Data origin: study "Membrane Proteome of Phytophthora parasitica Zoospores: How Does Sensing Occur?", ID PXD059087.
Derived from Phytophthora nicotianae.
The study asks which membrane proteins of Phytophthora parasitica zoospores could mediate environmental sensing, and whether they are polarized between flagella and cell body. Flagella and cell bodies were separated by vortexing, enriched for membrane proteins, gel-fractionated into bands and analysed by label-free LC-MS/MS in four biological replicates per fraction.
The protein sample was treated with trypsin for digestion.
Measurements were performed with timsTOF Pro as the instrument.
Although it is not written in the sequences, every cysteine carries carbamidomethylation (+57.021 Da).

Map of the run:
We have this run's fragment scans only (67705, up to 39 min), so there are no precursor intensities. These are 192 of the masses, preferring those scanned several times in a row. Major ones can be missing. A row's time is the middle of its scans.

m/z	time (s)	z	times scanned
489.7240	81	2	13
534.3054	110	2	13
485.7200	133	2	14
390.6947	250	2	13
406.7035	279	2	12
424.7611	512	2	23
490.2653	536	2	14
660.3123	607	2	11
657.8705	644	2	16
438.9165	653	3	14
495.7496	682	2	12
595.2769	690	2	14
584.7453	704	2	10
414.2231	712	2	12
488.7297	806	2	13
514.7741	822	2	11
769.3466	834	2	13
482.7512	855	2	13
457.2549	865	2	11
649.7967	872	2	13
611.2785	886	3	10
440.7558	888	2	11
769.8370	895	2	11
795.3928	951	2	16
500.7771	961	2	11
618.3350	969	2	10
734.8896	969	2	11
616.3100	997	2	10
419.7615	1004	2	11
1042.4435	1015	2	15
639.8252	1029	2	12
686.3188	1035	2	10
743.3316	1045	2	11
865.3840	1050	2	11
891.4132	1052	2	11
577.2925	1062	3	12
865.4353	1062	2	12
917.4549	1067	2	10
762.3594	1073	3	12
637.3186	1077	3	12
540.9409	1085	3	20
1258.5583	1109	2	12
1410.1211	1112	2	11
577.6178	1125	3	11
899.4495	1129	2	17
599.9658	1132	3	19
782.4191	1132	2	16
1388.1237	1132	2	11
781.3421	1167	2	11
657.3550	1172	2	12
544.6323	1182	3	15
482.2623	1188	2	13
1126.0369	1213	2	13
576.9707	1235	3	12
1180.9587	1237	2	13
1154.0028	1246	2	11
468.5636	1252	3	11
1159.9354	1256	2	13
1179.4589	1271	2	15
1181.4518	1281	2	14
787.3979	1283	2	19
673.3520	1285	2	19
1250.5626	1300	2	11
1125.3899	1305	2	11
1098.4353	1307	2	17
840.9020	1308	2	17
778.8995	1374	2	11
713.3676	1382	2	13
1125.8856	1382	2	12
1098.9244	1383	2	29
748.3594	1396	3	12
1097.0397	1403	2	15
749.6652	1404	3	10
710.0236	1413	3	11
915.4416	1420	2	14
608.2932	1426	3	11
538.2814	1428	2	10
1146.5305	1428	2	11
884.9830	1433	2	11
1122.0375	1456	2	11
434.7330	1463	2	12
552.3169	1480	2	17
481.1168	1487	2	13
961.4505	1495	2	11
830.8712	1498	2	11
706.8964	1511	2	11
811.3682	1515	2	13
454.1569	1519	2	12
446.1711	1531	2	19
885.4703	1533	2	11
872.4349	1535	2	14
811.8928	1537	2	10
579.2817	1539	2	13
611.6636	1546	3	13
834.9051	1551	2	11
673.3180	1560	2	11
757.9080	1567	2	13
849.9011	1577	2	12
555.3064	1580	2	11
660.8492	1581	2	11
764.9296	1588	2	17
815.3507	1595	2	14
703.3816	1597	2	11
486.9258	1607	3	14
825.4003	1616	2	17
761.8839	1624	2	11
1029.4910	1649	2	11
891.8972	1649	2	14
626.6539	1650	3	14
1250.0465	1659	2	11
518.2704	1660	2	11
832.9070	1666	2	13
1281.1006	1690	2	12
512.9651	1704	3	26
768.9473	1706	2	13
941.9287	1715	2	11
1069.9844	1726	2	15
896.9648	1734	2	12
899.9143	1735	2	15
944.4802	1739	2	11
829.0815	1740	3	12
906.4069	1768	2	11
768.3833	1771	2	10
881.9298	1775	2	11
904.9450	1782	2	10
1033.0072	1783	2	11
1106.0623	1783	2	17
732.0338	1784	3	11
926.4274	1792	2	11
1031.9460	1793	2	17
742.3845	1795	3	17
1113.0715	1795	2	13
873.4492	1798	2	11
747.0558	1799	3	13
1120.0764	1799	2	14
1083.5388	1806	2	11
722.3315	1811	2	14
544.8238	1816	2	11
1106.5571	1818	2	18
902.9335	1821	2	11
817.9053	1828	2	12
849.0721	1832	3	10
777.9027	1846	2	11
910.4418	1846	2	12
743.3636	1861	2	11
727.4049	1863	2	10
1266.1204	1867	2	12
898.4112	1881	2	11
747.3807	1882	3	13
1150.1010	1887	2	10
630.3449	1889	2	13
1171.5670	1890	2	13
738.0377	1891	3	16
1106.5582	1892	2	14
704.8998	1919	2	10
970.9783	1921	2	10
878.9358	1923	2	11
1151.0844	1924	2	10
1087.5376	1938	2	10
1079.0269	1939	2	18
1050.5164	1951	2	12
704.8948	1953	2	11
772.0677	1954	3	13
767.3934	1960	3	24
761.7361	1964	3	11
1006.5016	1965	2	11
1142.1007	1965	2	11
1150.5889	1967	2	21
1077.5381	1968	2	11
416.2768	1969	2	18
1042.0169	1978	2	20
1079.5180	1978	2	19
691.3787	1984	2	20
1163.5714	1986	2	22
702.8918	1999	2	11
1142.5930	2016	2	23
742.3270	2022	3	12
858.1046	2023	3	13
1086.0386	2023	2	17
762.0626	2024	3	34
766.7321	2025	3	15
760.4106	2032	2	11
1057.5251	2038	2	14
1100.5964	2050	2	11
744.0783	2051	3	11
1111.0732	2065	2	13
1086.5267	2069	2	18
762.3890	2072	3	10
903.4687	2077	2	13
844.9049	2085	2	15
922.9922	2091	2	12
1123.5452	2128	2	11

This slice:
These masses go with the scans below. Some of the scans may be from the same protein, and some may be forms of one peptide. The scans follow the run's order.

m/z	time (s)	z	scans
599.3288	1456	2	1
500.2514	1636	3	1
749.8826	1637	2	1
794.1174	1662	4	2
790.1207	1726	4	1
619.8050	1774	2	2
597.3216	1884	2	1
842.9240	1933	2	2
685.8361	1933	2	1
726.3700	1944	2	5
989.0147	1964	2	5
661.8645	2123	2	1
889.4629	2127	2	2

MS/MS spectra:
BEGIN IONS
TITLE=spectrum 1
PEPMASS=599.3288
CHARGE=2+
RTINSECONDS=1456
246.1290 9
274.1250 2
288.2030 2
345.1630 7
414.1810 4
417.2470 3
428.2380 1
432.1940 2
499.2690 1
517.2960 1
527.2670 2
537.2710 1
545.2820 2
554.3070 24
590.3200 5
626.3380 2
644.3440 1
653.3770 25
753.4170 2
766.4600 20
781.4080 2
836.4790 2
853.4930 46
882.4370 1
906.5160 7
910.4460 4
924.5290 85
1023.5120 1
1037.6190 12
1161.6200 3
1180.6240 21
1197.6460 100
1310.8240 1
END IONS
Best match: CLASLVHELR (prob. 99%)
Source protein: GH18 domain-containing protein (L915_21674, W2FK61)
Fragment assignments:
a2 246.1290
b2 274.1250
y2 288.2030
b3 345.1630
b4-H2O 414.1810
y3 417.2470
b4 432.1940
b5-H2O 527.2670
y4-NH3 537.2710
b5 545.2820
y4 554.3070
precursor-H2O++ 590.3200
b6-H2O 626.3380
b6 644.3440
y5 653.3770
y6 766.4600
b7 781.4080
y7-NH3 836.4790
y7 853.4930
y8-H2O 906.5160
b8 910.4460
y8 924.5290
y9 1037.6190
precursor 1197.6460

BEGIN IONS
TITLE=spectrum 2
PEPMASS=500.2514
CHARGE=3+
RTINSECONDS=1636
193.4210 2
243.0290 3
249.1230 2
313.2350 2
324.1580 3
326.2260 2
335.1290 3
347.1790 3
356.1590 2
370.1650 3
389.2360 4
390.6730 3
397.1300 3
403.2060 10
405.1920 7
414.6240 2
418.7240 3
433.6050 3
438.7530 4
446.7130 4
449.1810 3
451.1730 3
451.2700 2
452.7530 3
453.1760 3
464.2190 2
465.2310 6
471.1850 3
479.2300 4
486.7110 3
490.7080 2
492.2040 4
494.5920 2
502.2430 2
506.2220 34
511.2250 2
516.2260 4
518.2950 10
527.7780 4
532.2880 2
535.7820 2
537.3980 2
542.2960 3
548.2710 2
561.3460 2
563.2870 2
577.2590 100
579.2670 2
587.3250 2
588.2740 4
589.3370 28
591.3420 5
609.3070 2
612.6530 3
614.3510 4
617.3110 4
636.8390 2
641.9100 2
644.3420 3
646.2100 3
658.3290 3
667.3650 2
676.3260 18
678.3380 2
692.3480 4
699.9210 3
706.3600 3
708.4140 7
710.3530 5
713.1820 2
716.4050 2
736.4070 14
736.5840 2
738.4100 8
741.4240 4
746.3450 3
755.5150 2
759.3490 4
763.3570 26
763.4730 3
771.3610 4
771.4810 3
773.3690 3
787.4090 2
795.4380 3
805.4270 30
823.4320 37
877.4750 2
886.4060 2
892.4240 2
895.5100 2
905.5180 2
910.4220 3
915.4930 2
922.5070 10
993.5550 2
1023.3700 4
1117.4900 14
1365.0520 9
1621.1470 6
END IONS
Best match: KEIFAFSVATDDR (prob. 90%)
Source protein: GH18 domain-containing protein (L915_21674, W2FK61)
Fragment assignments:
y8-H2O++ 446.7130
b8-H2O++ 452.7530
y4 506.2220
b4 518.2950
y5 577.2590
b5 589.3370
y6 676.3260
a6 708.4140
b6 736.4070
y7-NH3 746.3450
y7 763.3570
a7 795.4380
b7-H2O 805.4270
b7 823.4320
y8-H2O 892.4240
y8 910.4220
b8 922.5070
b9 993.5550

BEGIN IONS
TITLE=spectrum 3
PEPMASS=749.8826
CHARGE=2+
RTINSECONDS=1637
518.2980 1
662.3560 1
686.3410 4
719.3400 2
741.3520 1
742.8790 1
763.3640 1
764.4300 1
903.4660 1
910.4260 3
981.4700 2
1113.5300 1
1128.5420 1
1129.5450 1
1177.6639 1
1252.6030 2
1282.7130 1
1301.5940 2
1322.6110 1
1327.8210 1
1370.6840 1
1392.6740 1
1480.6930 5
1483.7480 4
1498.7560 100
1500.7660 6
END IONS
Same neutral mass as scan 2, at another charge and at about the same time. Shared peaks include that scan's b4, y7 and y8.
Best match: KEIFAFSVATDDR (prob. 90%)
Source protein: GH18 domain-containing protein (L915_21674, W2FK61)
Fragment assignments:
b4 518.2980
y7 763.3640
y8 910.4260
y9 981.4700
y10 1128.5420
y10 isotope 1129.5450
y12 1370.6840
precursor 1498.7560

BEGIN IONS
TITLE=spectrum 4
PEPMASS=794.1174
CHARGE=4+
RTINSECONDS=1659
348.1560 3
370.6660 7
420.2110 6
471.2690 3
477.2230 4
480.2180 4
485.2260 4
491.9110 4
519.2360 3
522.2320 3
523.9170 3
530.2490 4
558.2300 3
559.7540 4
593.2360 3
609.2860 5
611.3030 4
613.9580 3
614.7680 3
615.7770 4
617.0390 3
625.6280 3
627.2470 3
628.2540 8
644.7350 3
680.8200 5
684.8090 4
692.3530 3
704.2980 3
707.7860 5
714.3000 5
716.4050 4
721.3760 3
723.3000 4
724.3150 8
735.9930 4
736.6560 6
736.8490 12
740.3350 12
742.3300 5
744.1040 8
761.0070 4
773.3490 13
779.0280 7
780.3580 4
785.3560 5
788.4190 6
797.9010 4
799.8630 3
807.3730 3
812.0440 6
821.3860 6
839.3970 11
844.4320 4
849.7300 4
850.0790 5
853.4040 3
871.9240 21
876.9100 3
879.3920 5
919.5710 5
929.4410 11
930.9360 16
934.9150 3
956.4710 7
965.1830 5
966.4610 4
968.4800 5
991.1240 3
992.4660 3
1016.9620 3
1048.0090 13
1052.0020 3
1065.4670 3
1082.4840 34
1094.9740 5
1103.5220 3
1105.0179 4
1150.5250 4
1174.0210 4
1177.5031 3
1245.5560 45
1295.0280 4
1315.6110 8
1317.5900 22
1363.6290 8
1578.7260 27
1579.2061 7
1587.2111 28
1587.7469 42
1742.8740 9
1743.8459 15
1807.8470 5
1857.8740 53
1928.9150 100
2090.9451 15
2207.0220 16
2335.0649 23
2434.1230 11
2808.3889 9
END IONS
Best match: TTYNM(ox)IVENYADGVNIDTEKPMHGETSK (prob. 90%)
Source protein: GH18 domain-containing protein (L915_21674, W2FK61)
Fragment assignments:
b3-H2O 348.1560
b4 480.2180
b5 627.2470
b6-NH3 723.3000
y20+++ 735.9930
y13++ 736.8490
b6 740.3350
y21+++ 779.0280
y14-NH3++ 785.3560
y22+++ 812.0440
b7-H2O 821.3860
b7 839.3970
y23+++ 849.7300
y16++ 871.9240
y17++ 929.4410
y26+++ 991.1240
b9-NH3 1065.4670
b9 1082.4840
y20-NH3++ 1094.9740
y20++ 1103.5220
b10 1245.5560
y17 1857.8740
y18 1928.9150
y21 2335.0649
y22 2434.1230

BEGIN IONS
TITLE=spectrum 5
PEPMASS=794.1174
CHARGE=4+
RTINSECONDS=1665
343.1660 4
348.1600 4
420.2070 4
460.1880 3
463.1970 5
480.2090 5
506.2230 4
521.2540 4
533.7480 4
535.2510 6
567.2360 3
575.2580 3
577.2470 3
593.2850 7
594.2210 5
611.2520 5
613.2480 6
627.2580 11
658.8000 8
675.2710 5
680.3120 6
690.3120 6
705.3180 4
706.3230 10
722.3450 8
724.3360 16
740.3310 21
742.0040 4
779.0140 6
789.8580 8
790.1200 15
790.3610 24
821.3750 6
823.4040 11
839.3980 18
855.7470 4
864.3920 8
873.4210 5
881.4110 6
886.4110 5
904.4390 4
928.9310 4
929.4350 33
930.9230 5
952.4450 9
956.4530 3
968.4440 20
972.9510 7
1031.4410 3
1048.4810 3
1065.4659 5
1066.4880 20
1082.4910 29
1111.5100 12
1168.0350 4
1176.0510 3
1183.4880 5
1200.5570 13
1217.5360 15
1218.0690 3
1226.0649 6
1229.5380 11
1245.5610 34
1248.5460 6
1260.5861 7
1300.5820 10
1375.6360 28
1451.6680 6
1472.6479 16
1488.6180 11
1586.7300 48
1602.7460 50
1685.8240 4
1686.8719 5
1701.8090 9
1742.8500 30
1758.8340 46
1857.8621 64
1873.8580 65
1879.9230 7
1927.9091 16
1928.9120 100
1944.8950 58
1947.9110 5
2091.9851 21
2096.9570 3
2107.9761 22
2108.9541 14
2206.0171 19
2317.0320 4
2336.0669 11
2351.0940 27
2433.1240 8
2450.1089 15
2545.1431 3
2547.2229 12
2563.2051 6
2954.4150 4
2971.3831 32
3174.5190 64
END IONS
Best match: TTYNMIVENYADGVNIDTEKPM(ox)HGETSK (prob. 99%)
Source protein: GH18 domain-containing protein (L915_21674, W2FK61)
Fragment assignments:
b3-H2O 348.1600
b4 480.2090
int. VENY 506.2230
y5 521.2540
b5-NH3 594.2210
b5 611.2520
b6-H2O 706.3230
b6 724.3360
precursor-NH3++++ 789.8580
b7 823.4040
y17-NH3++ 928.9310
b8 952.4450
y18++ 972.9510
b9-H2O 1048.4810
b9 1066.4880
y20++ 1111.5100
b21-H2O++ 1176.0510
b10 1229.5380
y11 1260.5861
b11 1300.5820
y12 1375.6360
b13 1472.6479
y14 1602.7460
y15 1701.8090
y16 1758.8340
y17 1873.8580
y18 1944.8950
y19 2107.9761
b21-H2O 2351.0940
y22-NH3 2433.1240
y22 2450.1089
y23 2563.2051
y26 2971.3831

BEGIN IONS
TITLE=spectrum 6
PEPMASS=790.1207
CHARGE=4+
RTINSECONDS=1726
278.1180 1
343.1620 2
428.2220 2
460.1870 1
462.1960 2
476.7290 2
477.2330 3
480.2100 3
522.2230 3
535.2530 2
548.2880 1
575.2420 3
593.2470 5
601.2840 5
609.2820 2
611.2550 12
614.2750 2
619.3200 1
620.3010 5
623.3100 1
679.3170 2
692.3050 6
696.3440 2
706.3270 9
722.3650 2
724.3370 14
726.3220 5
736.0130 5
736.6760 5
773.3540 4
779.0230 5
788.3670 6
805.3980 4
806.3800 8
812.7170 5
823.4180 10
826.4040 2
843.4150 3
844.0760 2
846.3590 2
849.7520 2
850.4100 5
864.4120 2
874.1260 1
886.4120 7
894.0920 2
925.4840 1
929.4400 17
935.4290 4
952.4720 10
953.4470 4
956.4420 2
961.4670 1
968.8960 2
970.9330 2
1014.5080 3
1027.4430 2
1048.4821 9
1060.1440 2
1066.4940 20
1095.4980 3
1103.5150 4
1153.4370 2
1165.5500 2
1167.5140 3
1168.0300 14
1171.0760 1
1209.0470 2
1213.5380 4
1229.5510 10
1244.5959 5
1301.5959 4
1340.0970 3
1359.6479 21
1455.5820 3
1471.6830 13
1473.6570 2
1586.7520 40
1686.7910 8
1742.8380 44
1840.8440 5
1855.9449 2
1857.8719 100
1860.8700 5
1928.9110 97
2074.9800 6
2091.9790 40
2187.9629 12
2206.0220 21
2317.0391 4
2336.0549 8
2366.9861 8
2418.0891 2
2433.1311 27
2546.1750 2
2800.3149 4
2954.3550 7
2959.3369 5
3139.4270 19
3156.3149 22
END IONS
Against scan 4, the neutral mass is about 15.99 Da lighter. Shared peaks include scan 4's b4, y17, y17++, y18, y20++ and y21+++. Moved by the same mass: scan 4's b5 to 611.2550, b6 to 724.3370, b7 to 823.4180, b9 to 1066.4940, b10 to 1229.5510.
Best match: TTYNMIVENYADGVNIDTEKPMHGETSK (prob. 99%)
Source protein: GH18 domain-containing protein (L915_21674, W2FK61)
Fragment assignments:
int. VEN 343.1620
b4-H2O 462.1960
b4 480.2100
b5-H2O 593.2470
b5 611.2550
a6 696.3440
b6-H2O 706.3270
b6 724.3370
y20+++ 736.0130
y21+++ 779.0230
b7-H2O 805.3980
b7-NH3 806.3800
b7 823.4180
y15++ 843.4150
y23+++ 849.7520
y8 886.4120
y17++ 929.4400
b8-NH3 935.4290
y18-NH3++ 956.4420
y9 1014.5080
b9-H2O 1048.4821
b9 1066.4940
y20++ 1103.5150
y21++ 1168.0300
y22-NH3++ 1209.0470
b10 1229.5510
y11 1244.5959
y14 1586.7520
y16 1742.8380
y17-NH3 1840.8440
y17 1857.8719
y18 1928.9110
y19 2091.9790
y20 2206.0220
y21-H2O 2317.0391

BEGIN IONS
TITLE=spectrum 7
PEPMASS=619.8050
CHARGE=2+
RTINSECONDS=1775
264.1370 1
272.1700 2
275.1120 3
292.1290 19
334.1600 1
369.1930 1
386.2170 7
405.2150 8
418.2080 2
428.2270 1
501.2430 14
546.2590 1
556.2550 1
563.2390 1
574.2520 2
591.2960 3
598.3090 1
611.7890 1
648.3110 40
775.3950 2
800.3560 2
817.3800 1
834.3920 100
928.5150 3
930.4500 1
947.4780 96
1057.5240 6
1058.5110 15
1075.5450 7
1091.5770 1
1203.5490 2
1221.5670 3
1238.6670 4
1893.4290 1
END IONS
Best match: YQIWFDNPR (prob. 99%)
Source protein: GH18 domain-containing protein (L915_21674, W2FK61)
Fragment assignments:
a2 264.1370
y2 272.1700
b2 292.1290
y3-NH3 369.1930
y3 386.2170
b3 405.2150
y4 501.2430
b4 591.2960
y5 648.3110
y6 834.3920
y7-NH3 930.4500
y7 947.4780
y8-H2O 1057.5240
y8-NH3 1058.5110
y8 1075.5450

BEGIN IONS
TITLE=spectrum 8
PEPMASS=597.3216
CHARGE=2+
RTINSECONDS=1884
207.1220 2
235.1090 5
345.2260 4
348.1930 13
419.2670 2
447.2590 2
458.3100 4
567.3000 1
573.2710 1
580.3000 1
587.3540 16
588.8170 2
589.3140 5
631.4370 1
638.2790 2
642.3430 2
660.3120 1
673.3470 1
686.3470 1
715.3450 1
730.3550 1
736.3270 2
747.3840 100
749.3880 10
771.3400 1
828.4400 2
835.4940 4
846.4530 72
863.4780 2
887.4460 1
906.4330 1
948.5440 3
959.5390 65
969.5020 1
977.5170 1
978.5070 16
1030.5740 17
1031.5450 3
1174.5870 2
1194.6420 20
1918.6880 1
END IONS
Best match: YALVCELGLR (prob. 99%)
Source protein: GH18 domain-containing protein (L915_21674, W2FK61)
Fragment assignments:
b2 235.1090
y3 345.2260
b3 348.1930
a4 419.2670
b4 447.2590
y4 458.3100
y5 587.3540
y6-NH3 730.3550
y6 747.3840
y7-H2O 828.4400
y7 846.4530
b8 906.4330
y8 959.5390
y9 1030.5740

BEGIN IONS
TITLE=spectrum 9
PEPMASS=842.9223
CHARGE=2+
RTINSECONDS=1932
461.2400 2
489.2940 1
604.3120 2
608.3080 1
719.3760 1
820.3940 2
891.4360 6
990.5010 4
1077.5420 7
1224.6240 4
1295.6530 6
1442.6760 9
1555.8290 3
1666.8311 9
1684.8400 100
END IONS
Best match: EIFAFSVATDDRWK (prob. 99%)
Source protein: GH18 domain-containing protein (L915_21674, W2FK61)
Fragment assignments:
b4 461.2400
y3 489.2940
y4 604.3120
b5 608.3080
y6 820.3940
y7 891.4360
y8 990.5010
y9 1077.5420
y10 1224.6240
y11 1295.6530
precursor 1684.8400

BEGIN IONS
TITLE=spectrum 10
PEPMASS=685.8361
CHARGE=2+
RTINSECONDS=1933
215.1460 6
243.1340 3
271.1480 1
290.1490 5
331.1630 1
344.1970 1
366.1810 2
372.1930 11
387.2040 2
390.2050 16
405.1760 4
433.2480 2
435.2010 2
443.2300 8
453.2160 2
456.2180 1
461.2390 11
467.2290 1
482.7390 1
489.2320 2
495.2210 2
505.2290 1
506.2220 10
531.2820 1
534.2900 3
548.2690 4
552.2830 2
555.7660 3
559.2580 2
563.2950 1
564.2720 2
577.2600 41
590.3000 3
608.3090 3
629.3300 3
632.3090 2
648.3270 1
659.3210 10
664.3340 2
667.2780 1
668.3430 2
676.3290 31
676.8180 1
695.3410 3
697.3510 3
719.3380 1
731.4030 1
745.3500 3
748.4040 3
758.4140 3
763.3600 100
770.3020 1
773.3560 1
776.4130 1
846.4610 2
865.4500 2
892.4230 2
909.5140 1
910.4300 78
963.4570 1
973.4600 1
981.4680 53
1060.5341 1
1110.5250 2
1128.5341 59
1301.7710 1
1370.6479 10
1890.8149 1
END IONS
Relative to scan 2, the neutral mass is about 128.07 Da lighter. Recurring here: that scan's y4, y5, y6, y7 and y8. Shifted by that mass: scan 2's b7 to 695.3410 (b6 here).
Best match: EIFAFSVATDDR (prob. 99%)
Source protein: GH18 domain-containing protein (L915_21674, W2FK61)
Fragment assignments:
b2 243.1340
y2 290.1490
int. FAF 366.1810
b3-H2O 372.1930
b3 390.2050
y3 405.1760
a4 433.2480
b4-H2O 443.2300
int. FAFS 453.2160
b4 461.2390
y4 506.2220
y10-H2O++ 555.7660
y5 577.2600
b5-H2O 590.3000
b5 608.3090
y6 676.3290
b6 695.3410
y7-H2O 745.3500
y7 763.3600
b8 865.4500
y8-H2O 892.4230
y8 910.4300
y9-H2O 963.4570
y9 981.4680
y10-H2O 1110.5250
y10 1128.5341

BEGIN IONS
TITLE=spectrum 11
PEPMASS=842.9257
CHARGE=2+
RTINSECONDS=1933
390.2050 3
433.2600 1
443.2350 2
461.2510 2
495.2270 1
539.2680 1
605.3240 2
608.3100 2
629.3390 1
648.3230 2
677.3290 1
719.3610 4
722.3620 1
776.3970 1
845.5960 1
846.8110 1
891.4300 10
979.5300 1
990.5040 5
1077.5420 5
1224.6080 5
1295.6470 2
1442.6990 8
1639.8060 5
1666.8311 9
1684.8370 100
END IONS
Same precursor as scan 9 and at about the same time. Recurring here: scan 9's b5, y7, y8, y9, y10 and y11.
Best match: EIFAFSVATDDRWK (prob. 99%)
Source protein: GH18 domain-containing protein (L915_21674, W2FK61)
Fragment assignments:
b3 390.2050
b4-H2O 443.2350
y9++ 539.2680
b5 608.3100
y11++ 648.3230
b6-H2O 677.3290
y5 719.3610
b7-H2O 776.3970
y7 891.4300
y8 990.5040
y9 1077.5420
y10 1224.6080
y11 1295.6470
y12 1442.6990
precursor 1684.8370

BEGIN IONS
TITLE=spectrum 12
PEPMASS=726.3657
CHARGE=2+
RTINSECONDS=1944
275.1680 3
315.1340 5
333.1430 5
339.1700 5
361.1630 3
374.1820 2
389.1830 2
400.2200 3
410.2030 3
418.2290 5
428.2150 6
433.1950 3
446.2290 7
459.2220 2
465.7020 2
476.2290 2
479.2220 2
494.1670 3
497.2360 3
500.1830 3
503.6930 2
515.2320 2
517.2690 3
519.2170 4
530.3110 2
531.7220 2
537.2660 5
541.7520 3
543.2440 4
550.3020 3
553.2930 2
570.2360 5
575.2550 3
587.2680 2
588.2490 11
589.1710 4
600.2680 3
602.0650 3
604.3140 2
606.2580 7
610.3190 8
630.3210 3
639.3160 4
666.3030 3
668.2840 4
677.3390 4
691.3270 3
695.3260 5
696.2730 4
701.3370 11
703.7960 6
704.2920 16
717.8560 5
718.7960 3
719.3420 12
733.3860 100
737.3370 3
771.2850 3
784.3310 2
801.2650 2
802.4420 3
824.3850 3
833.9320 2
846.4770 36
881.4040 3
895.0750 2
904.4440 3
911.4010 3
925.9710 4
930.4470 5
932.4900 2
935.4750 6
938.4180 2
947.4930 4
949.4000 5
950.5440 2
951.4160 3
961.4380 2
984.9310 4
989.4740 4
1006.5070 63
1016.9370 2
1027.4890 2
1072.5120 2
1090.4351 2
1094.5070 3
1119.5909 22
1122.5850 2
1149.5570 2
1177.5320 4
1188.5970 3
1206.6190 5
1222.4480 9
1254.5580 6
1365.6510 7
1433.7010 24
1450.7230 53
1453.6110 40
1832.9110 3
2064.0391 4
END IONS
Best match: SSASLCLPVDFAGK (prob. 99%)
Source protein: GH18 domain-containing protein (L915_21674, W2FK61)
Fragment assignments:
y3 275.1680
b4-H2O 315.1340
b4 333.1430
a5 418.2290
b5-H2O 428.2150
b5 446.2290
int. PVDF 459.2220
y5 537.2660
b6-H2O 588.2490
b6 606.2580
y12-H2O++ 630.3210
b7-H2O 701.3370
precursor-NH3++ 717.8560
b7 719.3420
y7 733.3860
y8 846.4770
y9-NH3 989.4740
y9 1006.5070
y10 1119.5909
y11-H2O 1188.5970
y11 1206.6190

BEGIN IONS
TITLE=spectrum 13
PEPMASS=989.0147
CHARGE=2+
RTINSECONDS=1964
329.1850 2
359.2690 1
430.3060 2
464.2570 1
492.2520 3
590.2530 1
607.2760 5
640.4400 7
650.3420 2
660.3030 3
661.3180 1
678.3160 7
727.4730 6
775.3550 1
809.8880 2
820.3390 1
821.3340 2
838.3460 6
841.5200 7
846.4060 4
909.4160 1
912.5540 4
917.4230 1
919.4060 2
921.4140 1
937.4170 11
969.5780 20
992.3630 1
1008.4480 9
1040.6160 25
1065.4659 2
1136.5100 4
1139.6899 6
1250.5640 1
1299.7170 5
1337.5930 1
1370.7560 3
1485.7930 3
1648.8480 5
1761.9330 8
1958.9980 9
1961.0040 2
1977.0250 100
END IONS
Best match: SQIYDACVAGANSPLALVK (prob. 99%)
Source protein: GH18 domain-containing protein (L915_21674, W2FK61)
Fragment assignments:
b3 329.1850
y3 359.2690
y4 430.3060
a4 464.2570
b4 492.2520
b5-NH3 590.2530
b5 607.2760
y6 640.4400
b6-H2O 660.3030
b6 678.3160
y7 727.4730
b7-H2O 820.3390
b7 838.3460
y8 841.5200
a8 909.4160
y9 912.5540
b8-H2O 919.4060
b8 937.4170
y10 969.5780
b9 1008.4480
y11 1040.6160
b10 1065.4659
b11 1136.5100
y12 1139.6899
b12 1250.5640
y13 1299.7170
b13 1337.5930
y14 1370.7560
y15 1485.7930
y16 1648.8480
y17 1761.9330
precursor 1977.0250

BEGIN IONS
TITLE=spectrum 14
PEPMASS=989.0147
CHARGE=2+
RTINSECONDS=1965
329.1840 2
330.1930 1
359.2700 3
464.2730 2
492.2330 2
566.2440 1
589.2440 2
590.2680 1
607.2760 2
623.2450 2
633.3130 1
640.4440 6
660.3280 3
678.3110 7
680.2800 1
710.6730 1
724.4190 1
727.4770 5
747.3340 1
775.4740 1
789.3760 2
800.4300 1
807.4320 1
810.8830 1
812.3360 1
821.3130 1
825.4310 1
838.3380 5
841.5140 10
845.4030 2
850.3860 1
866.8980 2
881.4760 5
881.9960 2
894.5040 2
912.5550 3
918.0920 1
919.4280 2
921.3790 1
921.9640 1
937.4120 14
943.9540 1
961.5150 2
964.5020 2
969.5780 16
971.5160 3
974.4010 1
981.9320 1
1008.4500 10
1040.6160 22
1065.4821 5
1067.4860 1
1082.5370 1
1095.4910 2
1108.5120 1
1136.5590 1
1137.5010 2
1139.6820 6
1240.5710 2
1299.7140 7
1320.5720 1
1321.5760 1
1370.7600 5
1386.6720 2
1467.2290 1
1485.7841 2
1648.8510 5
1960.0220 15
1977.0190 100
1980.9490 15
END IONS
Same precursor as scan 13 and at about the same time. Recurring here: scan 13's y9, y10, y11, y12, y13, y14, y15 and y16.
Best match: SQIYDACVAGANSPLALVK (prob. 99%)
Source protein: GH18 domain-containing protein (L915_21674, W2FK61)
Fragment assignments:
b3 329.1840
y3 359.2700
b5 607.2760
y6 640.4440
b6 678.3110
y7 727.4770
b7-NH3 821.3130
b7 838.3380
y8 841.5140
y17++ 881.4760
y9 912.5550
b8 937.4120
y10 969.5780
b9 1008.4500
y11 1040.6160
b10 1065.4821
y12 1139.6820
y13 1299.7140
b13-NH3 1320.5720
b13-NH3 isotope 1321.5760
y14 1370.7600
y15 1485.7841
y16 1648.8510
precursor 1977.0190

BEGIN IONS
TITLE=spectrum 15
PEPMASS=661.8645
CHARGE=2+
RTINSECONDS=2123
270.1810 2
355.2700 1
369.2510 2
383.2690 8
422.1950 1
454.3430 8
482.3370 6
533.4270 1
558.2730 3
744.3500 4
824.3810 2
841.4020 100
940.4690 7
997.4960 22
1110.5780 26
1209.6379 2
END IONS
Best match: LVLGVPWYGYR (prob. 99%)
Source protein: GH18 domain-containing protein (L915_21674, W2FK61)
Fragment assignments:
int. VLG 270.1810
a4 355.2700
int. VLGV 369.2510
b4 383.2690
a5 454.3430
b5 482.3370
y4 558.2730
y5 744.3500
y6-NH3 824.3810
y6 841.4020
y7 940.4690
y8 997.4960
y9 1110.5780
y10 1209.6379

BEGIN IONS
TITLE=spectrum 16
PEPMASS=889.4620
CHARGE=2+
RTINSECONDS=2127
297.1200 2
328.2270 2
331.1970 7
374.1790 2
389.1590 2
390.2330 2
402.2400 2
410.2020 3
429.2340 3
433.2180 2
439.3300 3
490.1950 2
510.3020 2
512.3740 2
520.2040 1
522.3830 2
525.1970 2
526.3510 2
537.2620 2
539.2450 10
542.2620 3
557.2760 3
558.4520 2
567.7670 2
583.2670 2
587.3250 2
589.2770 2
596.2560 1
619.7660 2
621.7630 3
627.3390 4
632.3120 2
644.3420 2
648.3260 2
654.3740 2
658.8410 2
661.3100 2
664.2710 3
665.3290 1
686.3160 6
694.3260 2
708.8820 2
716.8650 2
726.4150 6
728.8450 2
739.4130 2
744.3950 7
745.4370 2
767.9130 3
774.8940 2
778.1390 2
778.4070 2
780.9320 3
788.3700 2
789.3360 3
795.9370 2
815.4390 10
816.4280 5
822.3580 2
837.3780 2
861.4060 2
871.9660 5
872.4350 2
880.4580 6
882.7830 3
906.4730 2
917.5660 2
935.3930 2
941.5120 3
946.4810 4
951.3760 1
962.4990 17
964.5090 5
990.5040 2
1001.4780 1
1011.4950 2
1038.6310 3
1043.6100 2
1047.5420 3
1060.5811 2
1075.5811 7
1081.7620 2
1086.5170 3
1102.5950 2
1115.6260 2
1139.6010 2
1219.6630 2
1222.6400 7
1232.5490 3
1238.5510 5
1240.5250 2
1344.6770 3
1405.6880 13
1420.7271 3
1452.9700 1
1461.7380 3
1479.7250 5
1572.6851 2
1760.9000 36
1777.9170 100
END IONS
Best match: QGLQEFLFANDIAPSK (prob. 99%)
Source protein: GH18 domain-containing protein (L915_21674, W2FK61)
Fragment assignments:
y3 331.1970
y4 402.2400
b4-NH3 410.2020
b5-NH3 539.2450
b6-NH3 686.3160
y7 744.3950
y8 815.4390
b7 816.4280
precursor-H2O++ 880.4580
b8-NH3 946.4810
y9 962.4990
y10 1075.5811
y11 1222.6400
y13-H2O 1461.7380
y13 1479.7250
precursor 1777.9170

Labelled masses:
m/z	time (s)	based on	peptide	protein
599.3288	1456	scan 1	CLASLVHELR	GH18 domain-containing protein (W2FK61)
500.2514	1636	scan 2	KEIFAFSVATDDR	GH18 domain-containing protein (W2FK61)
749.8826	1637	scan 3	KEIFAFSVATDDR	GH18 domain-containing protein (W2FK61)
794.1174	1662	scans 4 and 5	TTYNMIVENYADGVNIDTEKPM(ox)HGETSK	GH18 domain-containing protein (W2FK61)
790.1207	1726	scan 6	TTYNMIVENYADGVNIDTEKPMHGETSK	GH18 domain-containing protein (W2FK61)
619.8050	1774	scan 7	YQIWFDNPR	GH18 domain-containing protein (W2FK61)
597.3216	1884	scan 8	YALVCELGLR	GH18 domain-containing protein (W2FK61)
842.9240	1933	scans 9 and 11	EIFAFSVATDDRWK	GH18 domain-containing protein (W2FK61)
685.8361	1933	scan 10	EIFAFSVATDDR	GH18 domain-containing protein (W2FK61)
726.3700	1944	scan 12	SSASLCLPVDFAGK	GH18 domain-containing protein (W2FK61)
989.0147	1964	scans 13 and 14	SQIYDACVAGANSPLALVK	GH18 domain-containing protein (W2FK61)
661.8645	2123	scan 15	LVLGVPWYGYR	GH18 domain-containing protein (W2FK61)
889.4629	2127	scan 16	QGLQEFLFANDIAPSK	GH18 domain-containing protein (W2FK61)

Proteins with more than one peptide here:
- Scans 1, 2, 3, 4, 5, 6, 7, 8, 9, 10, 11, 12, 13, 14, 15 and 16: 11 peptides of GH18 domain-containing protein (L915_21674, W2FK61). These scans cover residues 49-62, 66-80, 158-195, 246-291, 367-375 and 381-390 of its 421 residues.